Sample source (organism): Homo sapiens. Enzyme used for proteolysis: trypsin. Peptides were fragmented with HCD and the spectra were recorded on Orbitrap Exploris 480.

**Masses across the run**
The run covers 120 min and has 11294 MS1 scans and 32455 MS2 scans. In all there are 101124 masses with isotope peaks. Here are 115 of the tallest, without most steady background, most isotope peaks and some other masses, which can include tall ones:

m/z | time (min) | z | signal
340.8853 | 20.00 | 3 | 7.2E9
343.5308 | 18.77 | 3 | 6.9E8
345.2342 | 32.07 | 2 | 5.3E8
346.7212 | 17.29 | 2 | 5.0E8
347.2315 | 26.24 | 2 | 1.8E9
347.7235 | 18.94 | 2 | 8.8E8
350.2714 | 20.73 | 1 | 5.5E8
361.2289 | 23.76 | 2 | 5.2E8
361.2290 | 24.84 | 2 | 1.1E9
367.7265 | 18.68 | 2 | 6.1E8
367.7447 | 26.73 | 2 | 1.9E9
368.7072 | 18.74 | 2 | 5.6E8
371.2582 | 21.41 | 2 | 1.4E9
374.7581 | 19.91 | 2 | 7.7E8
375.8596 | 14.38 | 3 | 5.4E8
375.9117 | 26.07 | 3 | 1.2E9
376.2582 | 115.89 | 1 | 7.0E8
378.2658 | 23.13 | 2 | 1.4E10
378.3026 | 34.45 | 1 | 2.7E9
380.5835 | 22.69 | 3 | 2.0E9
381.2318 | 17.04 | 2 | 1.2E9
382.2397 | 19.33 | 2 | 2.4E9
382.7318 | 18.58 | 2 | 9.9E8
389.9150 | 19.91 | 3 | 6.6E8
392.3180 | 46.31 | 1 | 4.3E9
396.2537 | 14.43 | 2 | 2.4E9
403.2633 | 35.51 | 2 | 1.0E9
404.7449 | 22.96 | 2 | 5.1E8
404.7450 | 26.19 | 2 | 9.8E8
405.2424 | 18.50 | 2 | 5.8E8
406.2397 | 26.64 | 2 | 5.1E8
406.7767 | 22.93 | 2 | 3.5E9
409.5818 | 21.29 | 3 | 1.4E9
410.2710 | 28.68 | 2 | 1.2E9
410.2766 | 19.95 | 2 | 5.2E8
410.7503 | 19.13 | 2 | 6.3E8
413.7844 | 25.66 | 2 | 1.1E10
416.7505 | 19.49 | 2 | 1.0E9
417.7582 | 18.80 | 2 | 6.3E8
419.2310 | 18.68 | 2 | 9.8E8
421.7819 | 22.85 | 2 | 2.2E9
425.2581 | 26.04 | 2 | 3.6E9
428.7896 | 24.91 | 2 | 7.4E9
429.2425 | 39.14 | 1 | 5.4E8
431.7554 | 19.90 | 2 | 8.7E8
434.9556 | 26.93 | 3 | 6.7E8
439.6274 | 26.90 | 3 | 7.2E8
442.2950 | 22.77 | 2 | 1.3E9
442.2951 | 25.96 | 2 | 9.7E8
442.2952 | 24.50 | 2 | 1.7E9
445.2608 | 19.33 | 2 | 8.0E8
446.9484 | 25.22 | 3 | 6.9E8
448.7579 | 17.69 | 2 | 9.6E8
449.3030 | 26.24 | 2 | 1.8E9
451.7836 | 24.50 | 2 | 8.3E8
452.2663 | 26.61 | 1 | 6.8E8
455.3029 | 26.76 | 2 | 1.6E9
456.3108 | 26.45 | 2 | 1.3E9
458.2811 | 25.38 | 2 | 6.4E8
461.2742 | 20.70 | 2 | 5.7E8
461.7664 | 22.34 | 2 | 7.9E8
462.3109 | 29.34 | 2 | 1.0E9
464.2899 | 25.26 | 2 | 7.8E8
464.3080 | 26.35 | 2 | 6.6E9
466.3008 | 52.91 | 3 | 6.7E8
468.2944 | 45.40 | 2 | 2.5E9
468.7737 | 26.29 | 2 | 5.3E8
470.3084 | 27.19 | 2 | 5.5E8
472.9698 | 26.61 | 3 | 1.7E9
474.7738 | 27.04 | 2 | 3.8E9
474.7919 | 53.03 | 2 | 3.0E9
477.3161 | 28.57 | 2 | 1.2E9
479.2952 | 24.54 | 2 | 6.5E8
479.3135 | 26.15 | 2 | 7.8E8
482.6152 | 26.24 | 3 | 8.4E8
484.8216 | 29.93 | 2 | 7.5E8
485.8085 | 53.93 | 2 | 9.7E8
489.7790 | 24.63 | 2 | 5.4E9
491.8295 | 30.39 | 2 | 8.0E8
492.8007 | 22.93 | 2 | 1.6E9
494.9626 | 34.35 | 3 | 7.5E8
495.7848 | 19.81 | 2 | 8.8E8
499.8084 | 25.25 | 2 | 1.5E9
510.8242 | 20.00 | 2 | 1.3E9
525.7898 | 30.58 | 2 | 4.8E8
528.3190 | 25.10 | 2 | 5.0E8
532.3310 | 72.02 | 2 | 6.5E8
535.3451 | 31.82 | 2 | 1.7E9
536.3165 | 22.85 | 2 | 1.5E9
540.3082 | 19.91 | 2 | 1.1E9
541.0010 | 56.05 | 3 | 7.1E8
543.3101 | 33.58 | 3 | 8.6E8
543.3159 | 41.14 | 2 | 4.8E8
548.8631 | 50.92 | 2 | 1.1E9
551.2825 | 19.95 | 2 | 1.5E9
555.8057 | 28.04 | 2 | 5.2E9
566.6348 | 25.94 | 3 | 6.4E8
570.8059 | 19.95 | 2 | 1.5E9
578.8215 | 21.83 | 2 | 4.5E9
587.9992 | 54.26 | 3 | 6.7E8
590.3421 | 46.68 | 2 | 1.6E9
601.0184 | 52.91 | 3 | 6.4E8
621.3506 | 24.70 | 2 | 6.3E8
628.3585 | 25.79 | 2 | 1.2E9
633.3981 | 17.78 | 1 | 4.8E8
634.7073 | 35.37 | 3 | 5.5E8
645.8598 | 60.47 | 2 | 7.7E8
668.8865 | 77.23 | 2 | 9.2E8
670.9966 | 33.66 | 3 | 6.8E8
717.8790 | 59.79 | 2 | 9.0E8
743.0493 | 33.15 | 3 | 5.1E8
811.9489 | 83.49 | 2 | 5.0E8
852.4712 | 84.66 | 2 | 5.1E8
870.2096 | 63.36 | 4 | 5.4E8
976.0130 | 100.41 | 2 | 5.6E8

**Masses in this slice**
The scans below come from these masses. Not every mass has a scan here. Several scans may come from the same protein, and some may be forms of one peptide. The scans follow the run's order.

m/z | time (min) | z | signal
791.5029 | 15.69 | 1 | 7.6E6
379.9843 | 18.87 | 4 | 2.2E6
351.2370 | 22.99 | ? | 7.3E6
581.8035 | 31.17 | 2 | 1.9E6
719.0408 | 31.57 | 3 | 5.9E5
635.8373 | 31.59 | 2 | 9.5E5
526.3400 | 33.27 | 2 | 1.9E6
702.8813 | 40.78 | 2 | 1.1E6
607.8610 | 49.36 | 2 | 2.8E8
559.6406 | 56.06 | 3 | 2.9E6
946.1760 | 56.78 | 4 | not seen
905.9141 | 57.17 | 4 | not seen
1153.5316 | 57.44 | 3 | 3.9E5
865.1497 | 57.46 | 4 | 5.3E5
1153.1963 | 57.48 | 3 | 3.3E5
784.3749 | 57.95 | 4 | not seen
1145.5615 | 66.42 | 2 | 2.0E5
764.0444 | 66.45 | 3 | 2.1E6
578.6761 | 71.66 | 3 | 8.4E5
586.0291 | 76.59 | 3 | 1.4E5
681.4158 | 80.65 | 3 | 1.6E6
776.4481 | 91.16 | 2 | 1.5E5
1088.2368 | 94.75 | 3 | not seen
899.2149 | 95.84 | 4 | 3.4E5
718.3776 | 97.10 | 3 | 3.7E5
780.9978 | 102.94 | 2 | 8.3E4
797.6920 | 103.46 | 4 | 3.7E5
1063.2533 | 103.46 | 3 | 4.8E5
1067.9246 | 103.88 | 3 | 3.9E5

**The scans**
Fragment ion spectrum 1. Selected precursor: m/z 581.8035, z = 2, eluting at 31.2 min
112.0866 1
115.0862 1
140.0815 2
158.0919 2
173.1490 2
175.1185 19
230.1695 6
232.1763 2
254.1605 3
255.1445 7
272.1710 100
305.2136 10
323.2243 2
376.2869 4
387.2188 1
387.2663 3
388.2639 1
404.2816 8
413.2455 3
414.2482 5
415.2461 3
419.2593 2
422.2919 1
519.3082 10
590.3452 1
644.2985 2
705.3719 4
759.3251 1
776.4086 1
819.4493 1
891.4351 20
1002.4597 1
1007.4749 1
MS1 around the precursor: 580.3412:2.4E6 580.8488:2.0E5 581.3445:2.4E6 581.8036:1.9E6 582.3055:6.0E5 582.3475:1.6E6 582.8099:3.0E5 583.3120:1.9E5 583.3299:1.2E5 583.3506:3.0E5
Sequence: [+304.2071]-VDADADPR
P(correct): 0.99
Alternatives: nothing close
From: Monocyte differentiation antigen CD14 (CD14, P08571)
Annotated peaks: 112.0866 [immonium R-NH3]; 158.0919 [y1-NH3]; 175.1185 [y1]; 254.1605 [y2-H2O]; 255.1445 [y2-NH3]; 272.1710 [y2]; 305.2136 [whole tag]; 376.2869 [a1]; 404.2816 [b1]; 519.3082 [b2]; 590.3452 [b3]; 644.2985 [y6]; 705.3719 [b4]; 759.3251 [y7]; 776.4086 [b5]; 891.4351 [b6]

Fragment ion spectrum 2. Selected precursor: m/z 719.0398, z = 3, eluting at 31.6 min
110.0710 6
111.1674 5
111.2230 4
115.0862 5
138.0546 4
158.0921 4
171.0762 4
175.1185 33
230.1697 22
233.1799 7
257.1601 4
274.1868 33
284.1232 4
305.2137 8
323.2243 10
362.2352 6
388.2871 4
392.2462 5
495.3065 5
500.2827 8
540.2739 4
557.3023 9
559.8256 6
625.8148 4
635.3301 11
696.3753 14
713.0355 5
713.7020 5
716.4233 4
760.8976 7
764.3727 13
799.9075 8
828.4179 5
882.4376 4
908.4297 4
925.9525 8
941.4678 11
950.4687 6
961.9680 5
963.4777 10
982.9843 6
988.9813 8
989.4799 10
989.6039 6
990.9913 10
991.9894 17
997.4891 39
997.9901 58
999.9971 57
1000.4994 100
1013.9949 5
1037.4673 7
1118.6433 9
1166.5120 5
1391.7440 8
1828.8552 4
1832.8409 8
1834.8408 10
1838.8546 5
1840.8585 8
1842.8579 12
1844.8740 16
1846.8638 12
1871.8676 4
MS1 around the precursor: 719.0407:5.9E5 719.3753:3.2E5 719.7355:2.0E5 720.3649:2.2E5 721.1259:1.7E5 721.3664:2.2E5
Sequence: [+304.2071]-SNEEGSEEK[+304.2071]GPEVR
P(correct): 0.99
Alternatives: nothing close
From: 14-3-3 protein sigma (SFN, P31947)
Annotated peaks: 158.0921 [y1-NH3]; 175.1185 [y1]; 257.1601 [y2-NH3]; 274.1868 [y2]; 284.1232 [internal GPE]; 305.2137 [whole tag]; 392.2462 [b1]; 495.3065 [y6(2+)]; 500.2827 [y4]; 540.2739 [y5-NH3]; 557.3023 [y5]; 559.8256 [y7(2+)]; 635.3301 [b3]; 696.3753 [y10(2+)]; 713.0355 [precursor-H2O(3+)]; 716.4233 [internal EK[+304.2071]GP]; 760.8976 [y11(2+)]; 764.3727 [b4]; 799.9075 [b9(2+)]; 828.4179 [b10(2+)]; 882.4376 [y13(2+)]; 908.4297 [b6]; 941.4678 [b12(2+)]; 989.6039 [y6]; 990.9913 [b13(2+)]; 1037.4673 [b7]; 1118.6433 [y7]; 1166.5120 [b8]; 1391.7440 [y10]

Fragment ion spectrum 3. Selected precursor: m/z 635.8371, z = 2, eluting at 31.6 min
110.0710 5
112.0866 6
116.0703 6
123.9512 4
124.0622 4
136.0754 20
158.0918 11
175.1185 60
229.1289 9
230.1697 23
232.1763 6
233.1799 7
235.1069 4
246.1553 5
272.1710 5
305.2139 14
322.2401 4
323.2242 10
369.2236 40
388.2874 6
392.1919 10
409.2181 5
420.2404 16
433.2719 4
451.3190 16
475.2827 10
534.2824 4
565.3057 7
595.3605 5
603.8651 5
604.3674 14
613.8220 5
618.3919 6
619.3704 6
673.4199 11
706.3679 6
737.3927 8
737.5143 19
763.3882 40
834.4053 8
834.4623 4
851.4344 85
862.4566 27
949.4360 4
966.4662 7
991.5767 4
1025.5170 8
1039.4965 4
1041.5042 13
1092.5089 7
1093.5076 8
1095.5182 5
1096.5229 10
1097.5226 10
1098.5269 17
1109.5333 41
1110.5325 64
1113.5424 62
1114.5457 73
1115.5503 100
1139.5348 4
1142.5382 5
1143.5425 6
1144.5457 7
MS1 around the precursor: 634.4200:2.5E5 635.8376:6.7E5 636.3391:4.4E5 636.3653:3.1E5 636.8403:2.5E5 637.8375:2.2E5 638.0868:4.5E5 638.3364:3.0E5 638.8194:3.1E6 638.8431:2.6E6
Sequence: [+304.2071]-DNTAGVYAR
P(correct): 0.99
Alternatives: nothing close
From: Cadherin-11 (CDH11, P55287)
Annotated peaks: 112.0866 [immonium R-NH3]; 136.0754 [immonium Y]; 158.0918 [y1-NH3]; 175.1185 [y1]; 229.1289 [y2-NH3]; 246.1553 [y2]; 305.2139 [whole tag]; 392.1919 [y3-NH3]; 409.2181 [y3]; 420.2404 [b1]; 534.2824 [b2]; 565.3057 [y5]; 706.3679 [b4]; 737.3927 [y7]; 763.3882 [b5]; 834.4053 [y8-NH3]; 834.4623 [a6]; 851.4344 [y8]; 862.4566 [b6]; 1025.5170 [b7]

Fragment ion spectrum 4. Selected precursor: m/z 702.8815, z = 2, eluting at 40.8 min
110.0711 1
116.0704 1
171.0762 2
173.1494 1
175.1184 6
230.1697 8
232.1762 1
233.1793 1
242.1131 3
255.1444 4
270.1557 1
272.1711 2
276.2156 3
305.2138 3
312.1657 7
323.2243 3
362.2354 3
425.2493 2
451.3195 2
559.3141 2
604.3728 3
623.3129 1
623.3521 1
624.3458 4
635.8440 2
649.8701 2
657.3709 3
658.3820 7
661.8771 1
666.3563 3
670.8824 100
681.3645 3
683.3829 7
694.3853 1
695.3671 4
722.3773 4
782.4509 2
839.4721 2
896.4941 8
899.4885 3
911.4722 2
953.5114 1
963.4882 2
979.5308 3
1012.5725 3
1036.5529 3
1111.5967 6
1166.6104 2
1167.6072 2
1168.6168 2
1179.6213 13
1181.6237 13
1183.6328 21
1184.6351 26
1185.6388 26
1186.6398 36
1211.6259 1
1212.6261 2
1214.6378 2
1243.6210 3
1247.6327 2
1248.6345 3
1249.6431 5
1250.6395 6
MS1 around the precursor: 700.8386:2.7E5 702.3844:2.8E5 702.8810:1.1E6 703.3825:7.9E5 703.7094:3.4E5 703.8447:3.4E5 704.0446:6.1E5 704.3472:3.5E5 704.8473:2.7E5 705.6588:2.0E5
Sequence: [+304.2071]-GM[+15.9949]GGVP[+15.9949]GALGPR
P(correct): 0.40
Alternatives: something else, 0.60
From: Collagen alpha-1(VIII) chain (COL8A1, P27658), if the peptide is right
Annotated peaks: 175.1184 [y1]; 255.1444 [y2-NH3]; 272.1711 [y2]; 305.2138 [whole tag]; 312.1657 [y3-NH3]; 362.2354 [b1]; 425.2493 [y4-NH3]; 559.3141 [b4-CH4SO]; 623.3129 [b4]; 658.3820 [b5-CH4SO]; 666.3563 [y7-NH3]; 670.8824 [precursor-CH4SO(2+)]; 683.3829 [y7]; 694.3853 [a5]; 722.3773 [b5]; 782.4509 [y8]; 839.4721 [y9]; 896.4941 [y10]; 899.4885 [b8-CH4SO]; 963.4882 [b8]; 979.5308 [y11-CH4SO]; 1012.5725 [b9-CH4SO]; 1212.6261 [b11-H2O]

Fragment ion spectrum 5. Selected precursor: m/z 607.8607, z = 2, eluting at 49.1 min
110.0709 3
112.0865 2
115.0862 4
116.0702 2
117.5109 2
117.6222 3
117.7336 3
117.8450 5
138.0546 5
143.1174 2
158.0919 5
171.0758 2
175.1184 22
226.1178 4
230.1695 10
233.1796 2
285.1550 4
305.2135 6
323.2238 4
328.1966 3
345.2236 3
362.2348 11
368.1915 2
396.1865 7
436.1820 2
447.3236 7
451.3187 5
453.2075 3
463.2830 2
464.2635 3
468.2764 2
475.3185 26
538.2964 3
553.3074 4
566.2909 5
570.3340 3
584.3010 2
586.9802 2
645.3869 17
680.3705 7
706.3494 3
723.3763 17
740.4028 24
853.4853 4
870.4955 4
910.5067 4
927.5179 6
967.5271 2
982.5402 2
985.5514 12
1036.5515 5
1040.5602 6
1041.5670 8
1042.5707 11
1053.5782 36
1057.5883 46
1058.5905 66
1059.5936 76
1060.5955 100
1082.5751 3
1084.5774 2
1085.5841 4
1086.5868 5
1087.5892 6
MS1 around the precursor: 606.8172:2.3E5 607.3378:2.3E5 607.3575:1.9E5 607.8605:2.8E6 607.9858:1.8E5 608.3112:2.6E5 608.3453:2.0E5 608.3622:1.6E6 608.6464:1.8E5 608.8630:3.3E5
Sequence: [+304.2071]-GLP[+15.9949]GPQGLR
P(correct): 0.75
Alternatives: something else, 0.25
From: Collagen alpha-1(VIII) chain (COL8A1, P27658) (or a close relative), if the peptide is right
Annotated peaks: 112.0865 [immonium R-NH3]; 158.0919 [y1-NH3]; 175.1184 [y1]; 305.2135 [whole tag]; 328.1966 [y3-NH3]; 345.2236 [y3]; 362.2348 [b1]; 396.1865 [internal P[+15.9949]GPQ]; 447.3236 [a2]; 453.2075 [internal P[+15.9949]GPQG]; 475.3185 [b2]; 553.3074 [y5-NH3]; 566.2909 [internal P[+15.9949]GPQGL]; 570.3340 [y5]; 645.3869 [b4]; 723.3763 [y7-NH3]; 740.4028 [y7]; 853.4853 [y8]; 870.4955 [b6]; 927.5179 [b7]

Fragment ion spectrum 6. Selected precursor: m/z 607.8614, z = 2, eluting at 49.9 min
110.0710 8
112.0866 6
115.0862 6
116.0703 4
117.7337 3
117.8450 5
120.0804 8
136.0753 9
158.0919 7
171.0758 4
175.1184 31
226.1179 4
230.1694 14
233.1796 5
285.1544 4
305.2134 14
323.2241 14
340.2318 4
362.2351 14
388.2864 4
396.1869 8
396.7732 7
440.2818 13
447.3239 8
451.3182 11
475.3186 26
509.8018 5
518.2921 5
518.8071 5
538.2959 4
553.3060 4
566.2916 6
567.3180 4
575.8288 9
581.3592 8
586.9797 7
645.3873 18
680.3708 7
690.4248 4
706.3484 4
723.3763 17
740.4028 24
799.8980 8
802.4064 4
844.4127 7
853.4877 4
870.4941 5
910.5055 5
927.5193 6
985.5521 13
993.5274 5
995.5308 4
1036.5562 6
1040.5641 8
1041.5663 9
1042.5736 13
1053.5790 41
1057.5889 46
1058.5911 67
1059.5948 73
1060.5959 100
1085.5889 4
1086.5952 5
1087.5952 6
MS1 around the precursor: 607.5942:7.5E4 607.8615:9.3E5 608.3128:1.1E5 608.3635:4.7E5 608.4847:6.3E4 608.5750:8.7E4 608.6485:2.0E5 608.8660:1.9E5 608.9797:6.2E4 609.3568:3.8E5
Sequence: [+304.2071]-GLP[+15.9949]GPQGLR
P(correct): 0.75
Alternatives: something else, 0.25
From: Collagen alpha-1(VIII) chain (COL8A1, P27658) (or a close relative), if the peptide is right
Annotated peaks: 112.0866 [immonium R-NH3]; 158.0919 [y1-NH3]; 175.1184 [y1]; 305.2134 [whole tag]; 362.2351 [b1]; 396.1869 [internal P[+15.9949]GPQ]; 447.3239 [a2]; 475.3186 [b2]; 553.3060 [y5-NH3]; 566.2916 [internal P[+15.9949]GPQGL]; 645.3873 [b4]; 723.3763 [y7-NH3]; 740.4028 [y7]; 853.4877 [y8]; 870.4941 [b6]; 927.5193 [b7]

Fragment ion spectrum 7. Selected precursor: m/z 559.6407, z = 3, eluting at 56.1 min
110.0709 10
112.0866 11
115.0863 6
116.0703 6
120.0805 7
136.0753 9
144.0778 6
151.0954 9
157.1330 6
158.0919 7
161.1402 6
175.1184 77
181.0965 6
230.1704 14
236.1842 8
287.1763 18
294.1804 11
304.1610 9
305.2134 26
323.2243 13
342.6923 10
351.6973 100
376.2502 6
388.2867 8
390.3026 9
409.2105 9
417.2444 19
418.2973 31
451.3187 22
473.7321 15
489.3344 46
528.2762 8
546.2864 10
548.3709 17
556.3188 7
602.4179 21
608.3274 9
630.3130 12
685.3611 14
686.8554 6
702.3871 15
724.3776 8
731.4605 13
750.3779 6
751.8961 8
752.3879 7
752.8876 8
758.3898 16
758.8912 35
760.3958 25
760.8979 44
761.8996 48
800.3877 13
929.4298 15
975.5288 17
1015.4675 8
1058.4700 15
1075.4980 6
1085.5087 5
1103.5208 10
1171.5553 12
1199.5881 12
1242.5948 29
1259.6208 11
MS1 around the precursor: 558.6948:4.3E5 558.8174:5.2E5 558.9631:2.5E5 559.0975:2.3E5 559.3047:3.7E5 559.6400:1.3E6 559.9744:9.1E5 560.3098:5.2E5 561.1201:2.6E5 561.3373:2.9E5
Sequence: [+304.2071]-IALEEDERLER
P(correct): 0.99
Alternatives: nothing close
From: EH domain-binding protein 1-like protein 1 (EHBP1L1, Q8N3D4)
Annotated peaks: 112.0866 [immonium R-NH3]; 158.0919 [y1-NH3]; 175.1184 [y1]; 287.1763 [y4(2+)]; 304.1610 [y2]; 305.2134 [whole tag]; 342.6923 [y5-H2O(2+)]; 351.6973 [y5(2+)]; 390.3026 [a1]; 409.2105 [y6(2+)]; 417.2444 [y3]; 418.2973 [b1]; 473.7321 [y7(2+)]; 489.3344 [b2]; 528.2762 [internal ERLE]; 556.3188 [y4-NH3]; 602.4179 [b3]; 630.3130 [y10(2+)]; 685.3611 [y5-NH3]; 702.3871 [y5]; 731.4605 [b4]; 751.8961 [b10(2+)]; 800.3877 [y6-NH3]; 929.4298 [y7-NH3]; 975.5288 [b6]; 1058.4700 [y8-NH3]; 1075.4980 [y8]; 1171.5553 [y9-NH3]; 1242.5948 [y10-NH3]; 1259.6208 [y10]

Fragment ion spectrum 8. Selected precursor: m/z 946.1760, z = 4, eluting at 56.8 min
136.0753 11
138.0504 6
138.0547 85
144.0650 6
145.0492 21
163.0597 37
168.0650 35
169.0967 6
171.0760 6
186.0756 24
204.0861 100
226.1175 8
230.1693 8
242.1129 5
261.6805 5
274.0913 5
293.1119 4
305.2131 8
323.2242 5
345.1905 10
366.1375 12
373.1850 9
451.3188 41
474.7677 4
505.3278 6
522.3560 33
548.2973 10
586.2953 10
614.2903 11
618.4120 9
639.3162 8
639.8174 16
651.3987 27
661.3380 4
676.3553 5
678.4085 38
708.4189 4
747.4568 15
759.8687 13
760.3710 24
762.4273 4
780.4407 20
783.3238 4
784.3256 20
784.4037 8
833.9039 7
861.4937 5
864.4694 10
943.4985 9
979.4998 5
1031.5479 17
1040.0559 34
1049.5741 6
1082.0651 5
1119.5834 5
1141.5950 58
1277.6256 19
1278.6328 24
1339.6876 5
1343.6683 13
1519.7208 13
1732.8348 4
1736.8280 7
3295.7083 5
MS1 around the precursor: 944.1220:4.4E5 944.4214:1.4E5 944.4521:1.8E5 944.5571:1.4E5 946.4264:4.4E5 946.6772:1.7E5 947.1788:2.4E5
Sequence: [+304.2071]-TVLEN[+1702.5813]STSYEEAK[+304.2071]
P(correct): 0.90
Alternatives: nothing close
From: Acid ceramidase (ASAH1, Q13510)
Annotated peaks: 136.0753 [immonium Y]; 138.0547 [oxonium HexNAc fragment]; 144.0650 [oxonium HexNAc fragment]; 168.0650 [oxonium HexNAc-2H2O]; 186.0756 [oxonium HexNAc-H2O]; 204.0861 [oxonium HexNAc]; 261.6805 [y2(2+)]; 293.1119 [internal YE]; 305.2131 [whole tag]; 366.1375 [oxonium HexHexNAc]; 451.3188 [y1]; 505.3278 [b2]; 522.3560 [y2]; 618.4120 [b3]; 651.3987 [y3]; 747.4568 [b4]; 762.4273 [y4-H2O]; 780.4407 [y4]; 861.4937 [b5]; 943.4985 [y5]; 1040.0559 [Y0(2+)]; 1049.5741 [b7]; 1119.5834 [b8-NH3]; 1141.5950 [Y1(2+)]

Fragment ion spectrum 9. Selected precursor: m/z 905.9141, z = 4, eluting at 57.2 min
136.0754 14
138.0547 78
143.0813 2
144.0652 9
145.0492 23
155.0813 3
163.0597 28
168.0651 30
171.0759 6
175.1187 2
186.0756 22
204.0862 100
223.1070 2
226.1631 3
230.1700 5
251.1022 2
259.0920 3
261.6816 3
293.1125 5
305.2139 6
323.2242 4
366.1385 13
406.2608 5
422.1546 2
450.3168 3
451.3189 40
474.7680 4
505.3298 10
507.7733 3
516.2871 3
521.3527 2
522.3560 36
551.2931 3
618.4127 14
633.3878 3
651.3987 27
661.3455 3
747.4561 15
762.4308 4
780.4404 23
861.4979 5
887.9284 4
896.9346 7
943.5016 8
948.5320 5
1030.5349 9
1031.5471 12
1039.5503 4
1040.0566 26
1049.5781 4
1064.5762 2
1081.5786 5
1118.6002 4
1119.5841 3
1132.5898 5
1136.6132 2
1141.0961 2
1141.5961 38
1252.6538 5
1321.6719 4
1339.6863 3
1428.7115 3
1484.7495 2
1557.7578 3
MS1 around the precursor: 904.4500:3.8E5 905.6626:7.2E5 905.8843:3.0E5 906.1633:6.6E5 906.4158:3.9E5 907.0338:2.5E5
Sequence: [+304.2071]-TVLEN[+1540.5285]STSYEEAK[+304.2071] selected as M+1
P(correct): 0.90
Alternatives: nothing close
From: Acid ceramidase (ASAH1, Q13510)
Annotated peaks: 136.0754 [immonium Y]; 138.0547 [oxonium HexNAc fragment]; 144.0652 [oxonium HexNAc fragment]; 168.0651 [oxonium HexNAc-2H2O]; 186.0756 [oxonium HexNAc-H2O]; 204.0862 [oxonium HexNAc]; 223.1070 [internal SY-CO]; 226.1631 [y1(2+)]; 251.1022 [internal SY]; 259.0920 [internal EE]; 261.6816 [y2(2+)]; 293.1125 [internal YE]; 305.2139 [whole tag]; 366.1385 [oxonium HexHexNAc]; 406.2608 [b1]; 422.1546 [internal YEE]; 451.3189 [y1]; 505.3298 [b2]; 522.3560 [y2]; 618.4127 [b3]; 633.3878 [y3-H2O]; 651.3987 [y3]; 747.4561 [b4]; 762.4308 [y4-H2O]; 780.4404 [y4]; 861.4979 [b5]; 943.5016 [y5]; 948.5320 [b6]; 1030.5349 [y6]; 1031.5471 [y6+i]; 1040.0566 [Y0(2+)]; 1049.5781 [b7]; 1118.6002 [b8-H2O]; 1119.5841 [b8-NH3]; 1136.6132 [b8]; 1141.5961 [Y1(2+)]; 1428.7115 [b10]; 1557.7578 [b11]

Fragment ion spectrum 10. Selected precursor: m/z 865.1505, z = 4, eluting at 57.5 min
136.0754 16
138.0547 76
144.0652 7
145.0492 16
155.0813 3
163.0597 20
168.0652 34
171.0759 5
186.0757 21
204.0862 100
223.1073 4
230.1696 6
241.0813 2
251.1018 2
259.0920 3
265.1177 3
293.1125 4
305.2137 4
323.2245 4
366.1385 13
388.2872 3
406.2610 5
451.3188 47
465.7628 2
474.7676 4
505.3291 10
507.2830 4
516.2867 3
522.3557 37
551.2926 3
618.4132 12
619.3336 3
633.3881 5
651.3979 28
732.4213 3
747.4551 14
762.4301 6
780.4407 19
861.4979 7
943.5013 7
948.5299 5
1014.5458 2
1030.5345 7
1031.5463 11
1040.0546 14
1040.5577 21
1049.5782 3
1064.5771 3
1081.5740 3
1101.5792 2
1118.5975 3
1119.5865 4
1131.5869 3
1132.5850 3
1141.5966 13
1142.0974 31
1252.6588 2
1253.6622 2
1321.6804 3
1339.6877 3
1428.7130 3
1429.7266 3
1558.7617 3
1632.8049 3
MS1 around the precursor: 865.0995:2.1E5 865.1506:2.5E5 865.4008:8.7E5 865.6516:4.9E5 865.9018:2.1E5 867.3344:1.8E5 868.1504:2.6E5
Sequence: [+304.2071]-TVLEN[+1378.4757]STSYEEAK[+304.2071]
P(correct): 0.90
Alternatives: nothing close
From: Acid ceramidase (ASAH1, Q13510)
Annotated peaks: 136.0754 [immonium Y]; 138.0547 [oxonium HexNAc fragment]; 144.0652 [oxonium HexNAc fragment]; 168.0652 [oxonium HexNAc-2H2O]; 186.0757 [oxonium HexNAc-H2O]; 204.0862 [oxonium HexNAc]; 223.1073 [internal SY-CO]; 241.0813 [internal EE-H2O]; 251.1018 [internal SY]; 259.0920 [internal EE]; 265.1177 [internal YE-CO]; 293.1125 [internal YE]; 305.2137 [whole tag]; 366.1385 [oxonium HexHexNAc]; 406.2610 [b1]; 451.3188 [y1]; 505.3291 [b2]; 522.3557 [y2]; 618.4132 [b3]; 633.3881 [y3-H2O]; 651.3979 [y3]; 747.4551 [b4]; 762.4301 [y4-H2O]; 780.4407 [y4]; 861.4979 [b5]; 943.5013 [y5]; 948.5299 [b6]; 1030.5345 [y6]; 1040.0546 [Y0(2+)]; 1040.5577 [Y0(2+)+i]; 1049.5782 [b7]; 1118.5975 [b8-H2O]; 1119.5865 [b8-NH3]; 1131.5869 [y7]; 1132.5850 [y7+i]; 1141.5966 [Y1(2+)]; 1142.0974 [Y1(2+)+i]; 1428.7130 [b10]; 1429.7266 [b10+i]

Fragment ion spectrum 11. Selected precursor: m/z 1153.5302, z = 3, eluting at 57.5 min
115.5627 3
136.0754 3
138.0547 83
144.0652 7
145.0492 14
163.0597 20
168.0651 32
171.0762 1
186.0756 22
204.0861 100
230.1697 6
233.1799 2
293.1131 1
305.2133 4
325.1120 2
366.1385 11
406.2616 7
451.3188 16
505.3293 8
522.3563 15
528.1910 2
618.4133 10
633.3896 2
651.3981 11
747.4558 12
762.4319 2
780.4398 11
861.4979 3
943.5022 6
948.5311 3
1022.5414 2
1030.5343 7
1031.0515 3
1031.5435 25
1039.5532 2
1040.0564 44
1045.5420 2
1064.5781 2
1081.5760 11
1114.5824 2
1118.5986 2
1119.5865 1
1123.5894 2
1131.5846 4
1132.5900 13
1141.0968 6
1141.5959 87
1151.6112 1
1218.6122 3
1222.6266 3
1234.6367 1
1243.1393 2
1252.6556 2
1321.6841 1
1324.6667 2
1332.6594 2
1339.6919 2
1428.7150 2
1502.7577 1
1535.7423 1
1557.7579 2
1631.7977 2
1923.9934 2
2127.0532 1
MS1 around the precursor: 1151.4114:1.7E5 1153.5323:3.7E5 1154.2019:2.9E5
Sequence: [+304.2071]-TVLEN[+1378.4757]STSYEEAK[+304.2071] selected as M+1
P(correct): 0.90
Alternatives: nothing close
From: Acid ceramidase (ASAH1, Q13510)
Annotated peaks: 136.0754 [immonium Y]; 138.0547 [oxonium HexNAc fragment]; 144.0652 [oxonium HexNAc fragment]; 168.0651 [oxonium HexNAc-2H2O]; 186.0756 [oxonium HexNAc-H2O]; 204.0861 [oxonium HexNAc]; 293.1131 [internal YE]; 305.2133 [whole tag]; 366.1385 [oxonium HexHexNAc]; 406.2616 [b1]; 451.3188 [y1]; 505.3293 [b2]; 522.3563 [y2]; 528.1910 [oxonium Hex2HexNAc]; 618.4133 [b3]; 633.3896 [y3-H2O]; 651.3981 [y3]; 747.4558 [b4]; 762.4319 [y4-H2O]; 780.4398 [y4]; 861.4979 [b5]; 943.5022 [y5]; 948.5311 [b6]; 1030.5343 [y6]; 1031.5435 [y6+i]; 1040.0564 [Y0(2+)]; 1118.5986 [b8-H2O]; 1119.5865 [b8-NH3]; 1131.5846 [y7]; 1132.5900 [y7+i]; 1141.5959 [Y1(2+)]; 1218.6122 [y8]; 1243.1393 [Y2(2+)]; 1332.6594 [y9]; 1428.7150 [b10]; 1557.7579 [b11]

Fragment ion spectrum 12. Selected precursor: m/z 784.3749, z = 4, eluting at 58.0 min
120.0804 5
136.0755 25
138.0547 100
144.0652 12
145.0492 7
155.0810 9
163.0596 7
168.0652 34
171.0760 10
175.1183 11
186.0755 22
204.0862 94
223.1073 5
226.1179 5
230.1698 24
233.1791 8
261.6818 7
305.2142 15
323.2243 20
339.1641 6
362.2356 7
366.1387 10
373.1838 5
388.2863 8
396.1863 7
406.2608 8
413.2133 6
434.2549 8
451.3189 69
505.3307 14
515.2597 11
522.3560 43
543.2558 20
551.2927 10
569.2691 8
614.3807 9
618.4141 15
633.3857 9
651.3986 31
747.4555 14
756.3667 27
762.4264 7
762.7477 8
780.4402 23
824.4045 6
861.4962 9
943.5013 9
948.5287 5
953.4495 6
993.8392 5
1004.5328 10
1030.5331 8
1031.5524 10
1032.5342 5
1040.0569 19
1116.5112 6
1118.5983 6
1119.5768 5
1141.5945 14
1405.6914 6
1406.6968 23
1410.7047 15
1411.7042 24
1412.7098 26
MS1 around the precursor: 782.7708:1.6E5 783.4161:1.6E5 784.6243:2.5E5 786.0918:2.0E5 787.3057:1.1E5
Sequence: [+304.2071]-TVLEN[+1054.3700]STSYEEAK[+304.2071] selected as M+1
P(correct): 0.90
Alternatives: nothing close
From: Acid ceramidase (ASAH1, Q13510)
Annotated peaks: 136.0755 [immonium Y]; 138.0547 [oxonium HexNAc fragment]; 144.0652 [oxonium HexNAc fragment]; 168.0652 [oxonium HexNAc-2H2O]; 186.0755 [oxonium HexNAc-H2O]; 204.0862 [oxonium HexNAc]; 261.6818 [y2(2+)]; 305.2142 [whole tag]; 366.1387 [oxonium HexHexNAc]; 406.2608 [b1]; 451.3189 [y1]; 505.3307 [b2]; 522.3560 [y2]; 618.4141 [b3]; 633.3857 [y3-H2O]; 651.3986 [y3]; 747.4555 [b4]; 762.4264 [y4-H2O]; 780.4402 [y4]; 861.4962 [b5]; 943.5013 [y5]; 948.5287 [b6]; 1030.5331 [y6]; 1040.0569 [Y0(2+)]; 1118.5983 [b8-H2O]; 1119.5768 [b8-NH3]; 1141.5945 [Y1(2+)]; 1410.7047 [b10-H2O]; 1411.7042 [b10-H2O+i]; 1412.7098 [b10-H2O+2i]

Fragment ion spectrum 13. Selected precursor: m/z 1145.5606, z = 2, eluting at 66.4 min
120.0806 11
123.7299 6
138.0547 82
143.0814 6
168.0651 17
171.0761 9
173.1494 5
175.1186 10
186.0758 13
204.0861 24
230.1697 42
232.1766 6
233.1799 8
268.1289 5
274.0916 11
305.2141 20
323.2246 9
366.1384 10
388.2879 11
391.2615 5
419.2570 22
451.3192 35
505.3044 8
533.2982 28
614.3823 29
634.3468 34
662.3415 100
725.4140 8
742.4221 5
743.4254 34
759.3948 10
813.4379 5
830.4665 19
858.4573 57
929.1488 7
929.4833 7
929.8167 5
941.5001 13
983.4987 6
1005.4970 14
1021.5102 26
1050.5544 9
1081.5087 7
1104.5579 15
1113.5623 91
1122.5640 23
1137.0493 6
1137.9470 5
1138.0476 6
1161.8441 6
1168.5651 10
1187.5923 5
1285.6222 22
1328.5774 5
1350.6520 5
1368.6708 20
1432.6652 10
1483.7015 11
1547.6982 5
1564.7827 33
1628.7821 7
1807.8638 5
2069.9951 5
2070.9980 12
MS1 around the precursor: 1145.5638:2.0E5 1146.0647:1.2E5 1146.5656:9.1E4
Sequence: [+304.2071]-NNEPVM[+15.9949]YTYDEYK[+304.2071]
P(correct): 0.99
Alternatives: nothing close
From: Collagen alpha-1(VIII) chain (COL8A1, P27658)
Annotated peaks: 305.2141 [whole tag]; 391.2615 [a1]; 419.2570 [b1]; 451.3192 [y1]; 505.3044 [a2]; 533.2982 [b2]; 614.3823 [y2]; 634.3468 [a3]; 662.3415 [b3]; 725.4140 [y3-H2O]; 743.4254 [y3]; 759.3948 [b4]; 830.4665 [a5]; 858.4573 [b5]; 941.5001 [b6-CH4SO]; 1005.4970 [b6]; 1021.5102 [y5]; 1104.5579 [y6-H2O]; 1113.5623 [precursor-CH4SO(2+)]; 1122.5640 [y6]; 1137.0493 [precursor-NH3(2+)]; 1168.5651 [b7]; 1285.6222 [y7]; 1368.6708 [y8-CH4SO]; 1432.6652 [b9]; 1483.7015 [b10-CH4SO]; 1547.6982 [b10]; 1564.7827 [y10-CH4SO]; 1628.7821 [y10]; 1807.8638 [y12-CH4SO]

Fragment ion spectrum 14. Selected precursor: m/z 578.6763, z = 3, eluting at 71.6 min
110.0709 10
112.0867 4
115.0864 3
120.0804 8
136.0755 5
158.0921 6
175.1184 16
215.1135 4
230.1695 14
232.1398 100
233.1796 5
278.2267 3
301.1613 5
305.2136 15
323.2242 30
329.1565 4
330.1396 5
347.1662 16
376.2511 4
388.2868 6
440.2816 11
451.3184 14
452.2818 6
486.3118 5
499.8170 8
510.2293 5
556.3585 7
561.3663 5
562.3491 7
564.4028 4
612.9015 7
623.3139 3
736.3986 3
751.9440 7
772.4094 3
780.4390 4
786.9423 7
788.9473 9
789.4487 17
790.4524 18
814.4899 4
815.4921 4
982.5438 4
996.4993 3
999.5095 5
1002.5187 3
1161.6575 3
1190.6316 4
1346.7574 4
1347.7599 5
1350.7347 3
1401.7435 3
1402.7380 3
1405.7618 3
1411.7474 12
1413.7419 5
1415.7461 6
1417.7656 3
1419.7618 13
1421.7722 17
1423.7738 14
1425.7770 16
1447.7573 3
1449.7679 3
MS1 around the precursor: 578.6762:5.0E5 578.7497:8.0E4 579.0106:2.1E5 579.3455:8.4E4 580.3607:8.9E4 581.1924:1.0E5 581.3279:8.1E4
Sequence: [+304.2071]-FNK[+304.2071]LLYN[+0.9840]GR
P(correct): 0.99
Alternatives: nothing close
From: Collagen alpha-1(VIII) chain (COL8A1, P27658)
Annotated peaks: 112.0867 [immonium R-NH3]; 120.0804 [immonium F]; 136.0755 [immonium Y]; 158.0921 [y1-NH3]; 175.1184 [y1]; 215.1135 [y2-NH3]; 232.1398 [y2]; 305.2136 [whole tag]; 329.1565 [y3-H2O]; 330.1396 [y3-NH3]; 347.1662 [y3]; 452.2818 [b1]; 499.8170 [b3(2+)]; 510.2293 [y4]; 556.3585 [b4(2+)]; 612.9015 [b5(2+)]; 623.3139 [y5]; 736.3986 [y6]; 751.9440 [b7(2+)]

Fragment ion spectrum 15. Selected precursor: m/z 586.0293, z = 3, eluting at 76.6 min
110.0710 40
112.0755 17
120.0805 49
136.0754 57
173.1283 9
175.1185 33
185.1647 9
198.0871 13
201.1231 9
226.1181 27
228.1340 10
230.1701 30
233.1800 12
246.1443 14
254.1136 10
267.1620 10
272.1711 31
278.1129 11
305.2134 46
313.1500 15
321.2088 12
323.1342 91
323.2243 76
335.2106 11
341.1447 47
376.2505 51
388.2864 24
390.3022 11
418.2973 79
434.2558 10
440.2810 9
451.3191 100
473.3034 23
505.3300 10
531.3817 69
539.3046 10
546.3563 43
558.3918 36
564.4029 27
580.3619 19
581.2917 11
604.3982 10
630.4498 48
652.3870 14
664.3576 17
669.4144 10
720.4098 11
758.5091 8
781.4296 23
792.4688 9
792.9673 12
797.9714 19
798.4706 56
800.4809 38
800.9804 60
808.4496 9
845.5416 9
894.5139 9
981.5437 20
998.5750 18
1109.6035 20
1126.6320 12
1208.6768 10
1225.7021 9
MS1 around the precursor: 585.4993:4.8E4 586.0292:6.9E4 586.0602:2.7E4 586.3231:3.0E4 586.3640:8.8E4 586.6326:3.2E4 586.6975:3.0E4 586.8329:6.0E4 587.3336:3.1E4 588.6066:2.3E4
Sequence: [+304.2071]-LLVQSIELQRPR
P(correct): 0.99
Alternatives: nothing close
From: Vam6/Vps39-like protein (VPS39, Q96JC1)
Annotated peaks: 175.1185 [y1]; 272.1711 [y2]; 305.2134 [whole tag]; 335.2106 [y5(2+)]; 390.3022 [a1]; 418.2973 [b1]; 531.3817 [b2]; 539.3046 [y4-NH3]; 630.4498 [b3]; 652.3870 [y5-NH3]; 669.4144 [y5]; 758.5091 [b4]; 781.4296 [y6-NH3]; 845.5416 [b5]; 894.5139 [y7-NH3]; 981.5437 [y8-NH3]; 998.5750 [y8]; 1109.6035 [y9-NH3]; 1126.6320 [y9]; 1208.6768 [y10-NH3]; 1225.7021 [y10]

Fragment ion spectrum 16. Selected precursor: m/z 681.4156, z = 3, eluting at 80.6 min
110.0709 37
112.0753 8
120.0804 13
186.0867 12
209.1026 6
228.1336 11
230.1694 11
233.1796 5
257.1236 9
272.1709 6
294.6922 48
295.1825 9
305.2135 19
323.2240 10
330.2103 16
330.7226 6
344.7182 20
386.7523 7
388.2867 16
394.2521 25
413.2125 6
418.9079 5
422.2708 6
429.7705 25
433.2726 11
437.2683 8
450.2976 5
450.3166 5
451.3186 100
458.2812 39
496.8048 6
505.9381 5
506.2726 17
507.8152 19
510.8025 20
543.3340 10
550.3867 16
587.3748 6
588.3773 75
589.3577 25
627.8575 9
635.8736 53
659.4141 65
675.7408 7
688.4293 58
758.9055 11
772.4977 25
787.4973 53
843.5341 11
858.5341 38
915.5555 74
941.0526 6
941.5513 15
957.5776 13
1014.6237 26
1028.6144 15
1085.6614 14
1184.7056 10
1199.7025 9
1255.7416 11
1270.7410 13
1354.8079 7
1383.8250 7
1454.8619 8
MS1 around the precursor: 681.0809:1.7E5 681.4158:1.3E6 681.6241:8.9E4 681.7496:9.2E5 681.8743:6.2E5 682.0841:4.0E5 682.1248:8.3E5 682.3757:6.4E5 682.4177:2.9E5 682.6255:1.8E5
Sequence: [+304.2071]-GNLVVQN[+0.9840]K[+304.2071]Q[+0.9840]K[+304.2071]
P(correct): 0.55
Alternatives: [+304.2071]-GNLVVQ[+0.9840]NK[+304.2071]Q[+0.9840]K[+304.2071], 0.30; [+304.2071]-GNLVVQ[+0.9840]N[+0.9840]K[+304.2071]QK[+304.2071], 0.10
From: Protein timeless homolog (TIMELESS, Q9UNS1)
Annotated peaks (best match): 305.2135 [whole tag]; 451.3186 [y1]; 589.3577 [b3]; 675.7408 [precursor-NH3(3+)]; 688.4293 [b4]; 787.4973 [b5]; 915.5555 [b6]; 1255.7416 [y5]; 1354.8079 [y6]

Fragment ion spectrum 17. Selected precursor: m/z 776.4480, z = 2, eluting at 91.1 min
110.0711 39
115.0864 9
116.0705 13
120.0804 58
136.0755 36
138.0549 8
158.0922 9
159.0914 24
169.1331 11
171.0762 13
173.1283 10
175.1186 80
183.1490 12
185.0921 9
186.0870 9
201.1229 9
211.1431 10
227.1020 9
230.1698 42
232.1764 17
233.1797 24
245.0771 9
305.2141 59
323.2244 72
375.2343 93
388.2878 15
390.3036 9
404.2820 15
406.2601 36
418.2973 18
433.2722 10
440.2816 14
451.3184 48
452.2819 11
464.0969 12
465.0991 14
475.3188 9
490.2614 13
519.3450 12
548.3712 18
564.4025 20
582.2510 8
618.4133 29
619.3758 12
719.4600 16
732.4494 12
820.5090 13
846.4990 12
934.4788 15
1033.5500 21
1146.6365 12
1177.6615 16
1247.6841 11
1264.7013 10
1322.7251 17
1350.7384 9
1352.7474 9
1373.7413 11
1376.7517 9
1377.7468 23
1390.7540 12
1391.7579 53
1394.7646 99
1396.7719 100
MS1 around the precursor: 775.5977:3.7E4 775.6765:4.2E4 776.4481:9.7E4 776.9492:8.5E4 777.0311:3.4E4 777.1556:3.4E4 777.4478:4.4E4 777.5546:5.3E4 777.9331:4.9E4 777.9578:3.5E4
Sequence: [+304.2071]-TIVTTLQ[+0.9840]DSIR
P(correct): 0.98
Alternatives: nothing close
From: Thrombospondin-1 (THBS1, P07996)
Annotated peaks: 158.0922 [y1-NH3]; 175.1186 [y1]; 305.2141 [whole tag]; 375.2343 [y3]; 406.2601 [b1]; 490.2614 [y4]; 519.3450 [b2]; 618.4133 [b3]; 719.4600 [b4]; 820.5090 [b5]; 934.4788 [y8]; 1033.5500 [y9]; 1146.6365 [y10]; 1177.6615 [b8]; 1264.7013 [b9]

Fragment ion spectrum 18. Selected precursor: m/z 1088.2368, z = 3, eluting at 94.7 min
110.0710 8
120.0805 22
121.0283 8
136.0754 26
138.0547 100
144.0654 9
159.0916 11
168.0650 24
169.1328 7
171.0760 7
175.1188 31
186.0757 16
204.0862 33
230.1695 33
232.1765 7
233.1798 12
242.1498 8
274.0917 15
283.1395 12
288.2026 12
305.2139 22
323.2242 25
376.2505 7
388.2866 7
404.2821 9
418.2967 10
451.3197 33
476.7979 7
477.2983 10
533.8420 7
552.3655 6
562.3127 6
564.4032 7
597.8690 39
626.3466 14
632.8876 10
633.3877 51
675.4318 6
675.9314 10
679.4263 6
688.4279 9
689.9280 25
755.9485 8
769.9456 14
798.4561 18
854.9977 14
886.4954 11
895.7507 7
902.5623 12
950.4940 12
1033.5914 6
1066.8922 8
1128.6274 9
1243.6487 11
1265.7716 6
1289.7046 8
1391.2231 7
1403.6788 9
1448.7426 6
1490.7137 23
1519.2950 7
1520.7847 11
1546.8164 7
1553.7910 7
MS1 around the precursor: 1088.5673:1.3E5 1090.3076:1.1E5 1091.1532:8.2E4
Sequence: [+304.2071]-TK[+304.2071]DLQAIC[+57.0215]GISC[+57.0215]DELSSM[+15.9949]VLELR
P(correct): 0.99
Alternatives: nothing close
From: Thrombospondin-1 (THBS1, P07996)
Annotated peaks: 175.1188 [y1]; 288.2026 [y2]; 305.2139 [whole tag]; 477.2983 [b3(2+)]; 533.8420 [b4(2+)]; 597.8690 [b5(2+)]; 633.3877 [b6(2+)]; 689.9280 [b7(2+)]; 769.9456 [b8(2+)]; 798.4561 [b9(2+)]; 854.9977 [b10(2+)]; 886.4954 [y8-CH4SO]; 950.4940 [y8]; 1128.6274 [y10-CH4SO]; 1243.6487 [y11-CH4SO]; 1265.7716 [b6]; 1403.6788 [y12-CH4SO]; 1490.7137 [y13-CH4SO]

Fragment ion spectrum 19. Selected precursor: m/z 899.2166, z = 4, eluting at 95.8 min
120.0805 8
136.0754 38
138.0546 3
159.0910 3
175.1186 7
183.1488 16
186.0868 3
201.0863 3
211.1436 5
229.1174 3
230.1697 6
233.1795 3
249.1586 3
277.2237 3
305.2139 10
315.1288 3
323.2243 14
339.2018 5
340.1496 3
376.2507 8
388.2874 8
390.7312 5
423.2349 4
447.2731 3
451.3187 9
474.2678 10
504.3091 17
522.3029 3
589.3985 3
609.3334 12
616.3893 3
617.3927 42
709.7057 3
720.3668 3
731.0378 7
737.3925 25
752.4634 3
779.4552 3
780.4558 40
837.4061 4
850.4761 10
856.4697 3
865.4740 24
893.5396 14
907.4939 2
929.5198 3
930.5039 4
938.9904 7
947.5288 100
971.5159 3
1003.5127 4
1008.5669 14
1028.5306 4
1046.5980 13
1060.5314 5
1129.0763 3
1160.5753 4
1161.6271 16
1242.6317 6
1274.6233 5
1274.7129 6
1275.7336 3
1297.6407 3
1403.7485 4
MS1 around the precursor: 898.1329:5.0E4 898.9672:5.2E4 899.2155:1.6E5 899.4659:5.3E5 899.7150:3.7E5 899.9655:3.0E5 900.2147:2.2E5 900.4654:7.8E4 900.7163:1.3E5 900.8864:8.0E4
Sequence: [+304.2071]-AQLYIDC[+57.0215]EK[+304.2071]M[+15.9949]ENAELDVPIQSVFTR
P(correct): 0.99
Alternatives: nothing close
From: Thrombospondin-1 (THBS1, P07996)
Annotated peaks: 120.0805 [immonium F]; 136.0754 [immonium Y]; 175.1186 [y1]; 183.1488 [internal PI-CO]; 186.0868 [internal NA]; 201.0863 [internal AE]; 211.1436 [internal PI]; 229.1174 [internal ID]; 305.2139 [whole tag]; 315.1288 [internal ENA]; 339.2018 [internal PIQ]; 376.2507 [b1]; 423.2349 [y3]; 474.2678 [y8(2+)]; 504.3091 [b2]; 522.3029 [y4]; 589.3985 [a3]; 609.3334 [y5]; 617.3927 [b3]; 720.3668 [y6-NH3]; 737.3925 [y6]; 752.4634 [a4]; 780.4558 [b4]; 837.4061 [internal DC[+57.0215]EK[+304.2071]]; 850.4761 [y7]; 856.4697 [b9-H2O(2+)]; 865.4740 [b9(2+)]; 893.5396 [b5]; 929.5198 [y8-H2O]; 930.5039 [y8-NH3]; 938.9904 [b10(2+)]; 947.5288 [y8]; 1003.5127 [b11(2+)]; 1008.5669 [b6]; 1046.5980 [y9]; 1060.5314 [b12(2+)]; 1160.5753 [b14(2+)]; 1161.6271 [y10]; 1274.6233 [b16(2+)]; 1274.7129 [y11]; 1297.6407 [b8]; 1403.7485 [y12]

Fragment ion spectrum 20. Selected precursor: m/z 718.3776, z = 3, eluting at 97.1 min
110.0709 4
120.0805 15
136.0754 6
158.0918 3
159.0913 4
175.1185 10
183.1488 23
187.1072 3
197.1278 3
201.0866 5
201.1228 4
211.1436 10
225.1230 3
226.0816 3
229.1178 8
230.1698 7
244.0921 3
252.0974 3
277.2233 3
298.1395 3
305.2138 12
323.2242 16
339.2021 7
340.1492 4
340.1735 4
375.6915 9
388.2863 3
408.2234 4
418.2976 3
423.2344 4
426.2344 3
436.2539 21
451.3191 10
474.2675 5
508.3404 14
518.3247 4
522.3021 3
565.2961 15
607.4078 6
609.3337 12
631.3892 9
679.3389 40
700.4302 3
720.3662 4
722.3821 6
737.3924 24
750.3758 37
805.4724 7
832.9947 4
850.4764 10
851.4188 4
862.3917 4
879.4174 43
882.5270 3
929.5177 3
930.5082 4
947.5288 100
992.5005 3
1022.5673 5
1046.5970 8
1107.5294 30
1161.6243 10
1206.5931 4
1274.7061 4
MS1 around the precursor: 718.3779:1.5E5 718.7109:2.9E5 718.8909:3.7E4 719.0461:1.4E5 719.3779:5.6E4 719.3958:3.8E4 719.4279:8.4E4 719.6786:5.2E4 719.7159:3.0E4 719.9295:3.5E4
Compared with scan 19, the neutral mass is about 1440.73 Da lighter. Shared peaks include that scan's y5, y6, y7, y8, y8(2+), y9, y10 and y11.
Sequence: [+304.2071]-MENAELDVPIQSVFTR
P(correct): 0.99
Alternatives: nothing close
From: Thrombospondin-1 (THBS1, P07996)
Annotated peaks: 120.0805 [immonium F]; 158.0918 [y1-NH3]; 175.1185 [y1]; 183.1488 [internal PI-CO]; 187.1072 [internal SV]; 197.1278 [internal VP]; 201.0866 [internal AE]; 201.1228 [internal LD-CO]; 211.1436 [internal PI]; 226.0816 [internal EN-H2O]; 229.1178 [internal LD]; 244.0921 [internal EN]; 305.2138 [whole tag]; 339.2021 [internal PIQ]; 423.2344 [y3]; 426.2344 [internal PIQS]; 436.2539 [b1]; 474.2675 [y8(2+)]; 522.3021 [y4]; 565.2961 [b2]; 609.3337 [y5]; 679.3389 [b3]; 720.3662 [y6-NH3]; 722.3821 [a4]; 737.3924 [y6]; 750.3758 [b4]; 850.4764 [y7]; 851.4188 [a5]; 862.3917 [b5-NH3]; 879.4174 [b5]; 929.5177 [y8-H2O]; 930.5082 [y8-NH3]; 947.5288 [y8]; 992.5005 [b6]; 1046.5970 [y9]; 1107.5294 [b7]; 1161.6243 [y10]; 1206.5931 [b8]; 1274.7061 [y11]

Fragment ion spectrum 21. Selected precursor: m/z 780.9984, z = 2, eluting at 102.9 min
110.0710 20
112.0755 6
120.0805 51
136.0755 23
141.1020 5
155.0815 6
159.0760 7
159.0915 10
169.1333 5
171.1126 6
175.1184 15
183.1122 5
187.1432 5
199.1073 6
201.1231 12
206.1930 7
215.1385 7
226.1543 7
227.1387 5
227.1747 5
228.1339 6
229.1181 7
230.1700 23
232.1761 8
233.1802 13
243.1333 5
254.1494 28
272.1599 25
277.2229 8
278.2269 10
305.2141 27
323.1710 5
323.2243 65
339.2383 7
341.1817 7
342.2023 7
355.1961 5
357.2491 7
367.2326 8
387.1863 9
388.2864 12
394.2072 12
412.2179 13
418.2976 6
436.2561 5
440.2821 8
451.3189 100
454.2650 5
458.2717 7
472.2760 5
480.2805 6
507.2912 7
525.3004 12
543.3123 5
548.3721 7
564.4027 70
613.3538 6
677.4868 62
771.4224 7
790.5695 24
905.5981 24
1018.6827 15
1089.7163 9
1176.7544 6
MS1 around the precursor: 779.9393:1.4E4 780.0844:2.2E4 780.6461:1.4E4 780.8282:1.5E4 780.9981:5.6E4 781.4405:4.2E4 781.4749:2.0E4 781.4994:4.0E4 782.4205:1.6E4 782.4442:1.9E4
Sequence: LGTLSALDILIK[+304.2071]
P(correct): 0.99
Alternatives: nothing close
From: Cullin-associated NEDD8-dissociated protein 1 (CAND1, Q86VP6)
Annotated peaks: 159.0760 [internal GT]; 171.1126 [b2]; 183.1122 [internal LS-H2O]; 187.1432 [internal TL-CO]; 201.1231 [internal LS]; 215.1385 [internal TL]; 227.1747 [internal IL]; 229.1181 [internal LD]; 254.1494 [b3-H2O]; 272.1599 [b3]; 305.2141 [whole tag]; 342.2023 [internal LDI]; 367.2326 [b4-H2O]; 387.1863 [internal SALD]; 451.3189 [y1]; 454.2650 [b5-H2O]; 472.2760 [b5]; 525.3004 [b6-H2O]; 543.3123 [b6]; 564.4027 [y2]; 677.4868 [y3]; 771.4224 [b8]; 790.5695 [y4]; 905.5981 [y5]; 1018.6827 [y6]; 1089.7163 [y7]; 1176.7544 [y8]

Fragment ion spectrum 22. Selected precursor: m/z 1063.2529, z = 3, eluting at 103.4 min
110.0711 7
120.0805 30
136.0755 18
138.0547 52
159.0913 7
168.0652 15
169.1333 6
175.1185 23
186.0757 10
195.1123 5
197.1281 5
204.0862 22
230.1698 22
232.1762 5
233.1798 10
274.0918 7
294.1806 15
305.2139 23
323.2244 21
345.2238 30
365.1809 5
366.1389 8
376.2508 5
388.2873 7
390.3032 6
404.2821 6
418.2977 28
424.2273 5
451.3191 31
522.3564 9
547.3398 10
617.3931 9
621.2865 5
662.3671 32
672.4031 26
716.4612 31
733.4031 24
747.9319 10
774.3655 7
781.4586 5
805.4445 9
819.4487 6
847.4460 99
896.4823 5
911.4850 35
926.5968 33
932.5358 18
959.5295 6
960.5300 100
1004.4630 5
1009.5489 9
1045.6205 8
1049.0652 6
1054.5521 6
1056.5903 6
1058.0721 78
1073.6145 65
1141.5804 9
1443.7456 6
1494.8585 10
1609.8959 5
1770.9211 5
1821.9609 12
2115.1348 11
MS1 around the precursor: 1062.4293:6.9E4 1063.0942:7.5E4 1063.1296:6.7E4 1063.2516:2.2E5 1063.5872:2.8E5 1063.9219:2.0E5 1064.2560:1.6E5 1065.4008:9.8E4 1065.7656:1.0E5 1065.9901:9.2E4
Sequence: [+304.2071]-IEDANLIPPVPDDK[+304.2071]FQDLVDAVR
P(correct): 0.99
Alternatives: nothing close
From: Thrombospondin-1 (THBS1, P07996)
Annotated peaks: 120.0805 [immonium F]; 169.1333 [internal PV-CO]; 175.1185 [y1]; 195.1123 [internal PP]; 197.1281 [internal PV]; 294.1806 [internal PPV]; 305.2139 [whole tag]; 345.2238 [y3]; 390.3032 [a1]; 418.2977 [b1]; 547.3398 [b2]; 621.2865 [internal PPVPDD]; 662.3671 [b3]; 672.4031 [y6]; 733.4031 [b4]; 747.9319 [y10(2+)]; 805.4445 [y11(2+)]; 819.4487 [a5]; 847.4460 [b5]; 911.4850 [y13(2+)]; 932.5358 [a6]; 960.5300 [b6]; 1009.5489 [y15(2+)]; 1045.6205 [a7]; 1049.0652 [y16-H2O(2+)]; 1056.5903 [b7-NH3]; 1058.0721 [y16(2+)]; 1073.6145 [b7]; 1494.8585 [y10]; 1609.8959 [y11]; 1821.9609 [y13]; 2115.1348 [y16]

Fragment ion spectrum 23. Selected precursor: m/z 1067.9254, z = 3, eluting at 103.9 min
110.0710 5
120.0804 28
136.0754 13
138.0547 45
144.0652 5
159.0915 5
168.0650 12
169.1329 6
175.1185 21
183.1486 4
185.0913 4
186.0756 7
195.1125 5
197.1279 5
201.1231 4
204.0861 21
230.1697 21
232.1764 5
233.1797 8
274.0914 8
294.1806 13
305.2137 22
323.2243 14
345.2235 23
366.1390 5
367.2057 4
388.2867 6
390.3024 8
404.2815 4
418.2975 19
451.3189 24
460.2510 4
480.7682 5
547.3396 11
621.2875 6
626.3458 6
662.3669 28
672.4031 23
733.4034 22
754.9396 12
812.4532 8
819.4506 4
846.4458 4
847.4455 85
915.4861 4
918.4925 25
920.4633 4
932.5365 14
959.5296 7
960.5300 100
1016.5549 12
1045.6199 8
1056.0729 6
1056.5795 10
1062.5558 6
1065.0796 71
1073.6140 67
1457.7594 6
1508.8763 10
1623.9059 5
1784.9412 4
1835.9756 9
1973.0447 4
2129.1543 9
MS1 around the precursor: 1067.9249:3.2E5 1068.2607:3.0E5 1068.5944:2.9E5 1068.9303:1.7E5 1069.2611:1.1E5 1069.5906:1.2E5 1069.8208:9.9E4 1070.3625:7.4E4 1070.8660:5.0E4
Sequence: unidentified

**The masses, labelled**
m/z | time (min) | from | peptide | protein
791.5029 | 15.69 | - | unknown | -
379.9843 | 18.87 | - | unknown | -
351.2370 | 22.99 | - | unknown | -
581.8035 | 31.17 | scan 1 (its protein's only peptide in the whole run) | [+304.2071]-VDADADPR | CD14 (rests on one peptide)
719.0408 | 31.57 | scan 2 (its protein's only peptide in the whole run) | [+304.2071]-SNEEGSEEK[+304.2071]GPEVR | SFN (rests on one peptide)
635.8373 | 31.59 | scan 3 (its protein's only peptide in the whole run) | [+304.2071]-DNTAGVYAR | CDH11 (rests on one peptide)
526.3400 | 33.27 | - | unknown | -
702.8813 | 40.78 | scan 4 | [+304.2071]-GM[+15.9949]GGVP[+15.9949]GALGPR (only a guess) | COL8A1, if the peptide is right
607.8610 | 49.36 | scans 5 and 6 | [+304.2071]-GLP[+15.9949]GPQGLR (uncertain) | COL8A1 (or a close relative), if the peptide is right
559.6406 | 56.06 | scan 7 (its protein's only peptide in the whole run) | [+304.2071]-IALEEDERLER | EHBP1L1 (rests on one peptide)
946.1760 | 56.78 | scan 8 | [+304.2071]-TVLEN[+1702.5813]STSYEEAK[+304.2071] | ASAH1
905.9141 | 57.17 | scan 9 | [+304.2071]-TVLEN[+1540.5285]STSYEEAK[+304.2071] selected as M+1 | ASAH1
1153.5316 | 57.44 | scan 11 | [+304.2071]-TVLEN[+1378.4757]STSYEEAK[+304.2071] selected as M+1 | ASAH1
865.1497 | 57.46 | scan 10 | [+304.2071]-TVLEN[+1378.4757]STSYEEAK[+304.2071] | ASAH1
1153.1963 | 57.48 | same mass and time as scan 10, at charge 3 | [+304.2071]-TVLEN[+1378.4757]STSYEEAK[+304.2071] | ASAH1
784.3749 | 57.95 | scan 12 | [+304.2071]-TVLEN[+1054.3700]STSYEEAK[+304.2071] selected as M+1 | ASAH1
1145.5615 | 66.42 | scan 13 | [+304.2071]-NNEPVM[+15.9949]YTYDEYK[+304.2071] | COL8A1
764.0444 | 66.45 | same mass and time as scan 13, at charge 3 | [+304.2071]-NNEPVM[+15.9949]YTYDEYK[+304.2071] | COL8A1
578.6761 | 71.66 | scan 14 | [+304.2071]-FNK[+304.2071]LLYN[+0.9840]GR | COL8A1
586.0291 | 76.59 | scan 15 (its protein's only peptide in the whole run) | [+304.2071]-LLVQSIELQRPR | VPS39 (rests on one peptide)
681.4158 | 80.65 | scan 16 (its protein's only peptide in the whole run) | [+304.2071]-GNLVVQN[+0.9840]K[+304.2071]Q[+0.9840]K[+304.2071] (site uncertain) | TIMELESS (rests on one peptide)
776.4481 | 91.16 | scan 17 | [+304.2071]-TIVTTLQ[+0.9840]DSIR | THBS1
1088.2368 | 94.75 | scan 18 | [+304.2071]-TK[+304.2071]DLQAIC[+57.0215]GISC[+57.0215]DELSSM[+15.9949]VLELR | THBS1
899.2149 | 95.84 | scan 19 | [+304.2071]-AQLYIDC[+57.0215]EK[+304.2071]M[+15.9949]ENAELDVPIQSVFTR | THBS1
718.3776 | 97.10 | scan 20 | [+304.2071]-MENAELDVPIQSVFTR | THBS1
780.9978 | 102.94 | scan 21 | LGTLSALDILIK[+304.2071] | CAND1
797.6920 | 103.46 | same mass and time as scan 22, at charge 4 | [+304.2071]-IEDANLIPPVPDDK[+304.2071]FQDLVDAVR | THBS1
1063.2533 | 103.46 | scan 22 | [+304.2071]-IEDANLIPPVPDDK[+304.2071]FQDLVDAVR | THBS1
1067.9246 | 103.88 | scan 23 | unknown | -

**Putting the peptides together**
- Scans 13 and 14: 2 peptides of Collagen alpha-1(VIII) chain (COL8A1, P27658). These scans cover residues 635-643 and 681-693 of its 744 residues. Scans 4, 5 and 6 may belong here too.
- Scans 17, 18, 19, 20 and 22: 5 peptides of Thrombospondin-1 (THBS1, P07996). These scans cover residues 61-83, 165-189, 263-285 and 289-299 of its 1170 residues.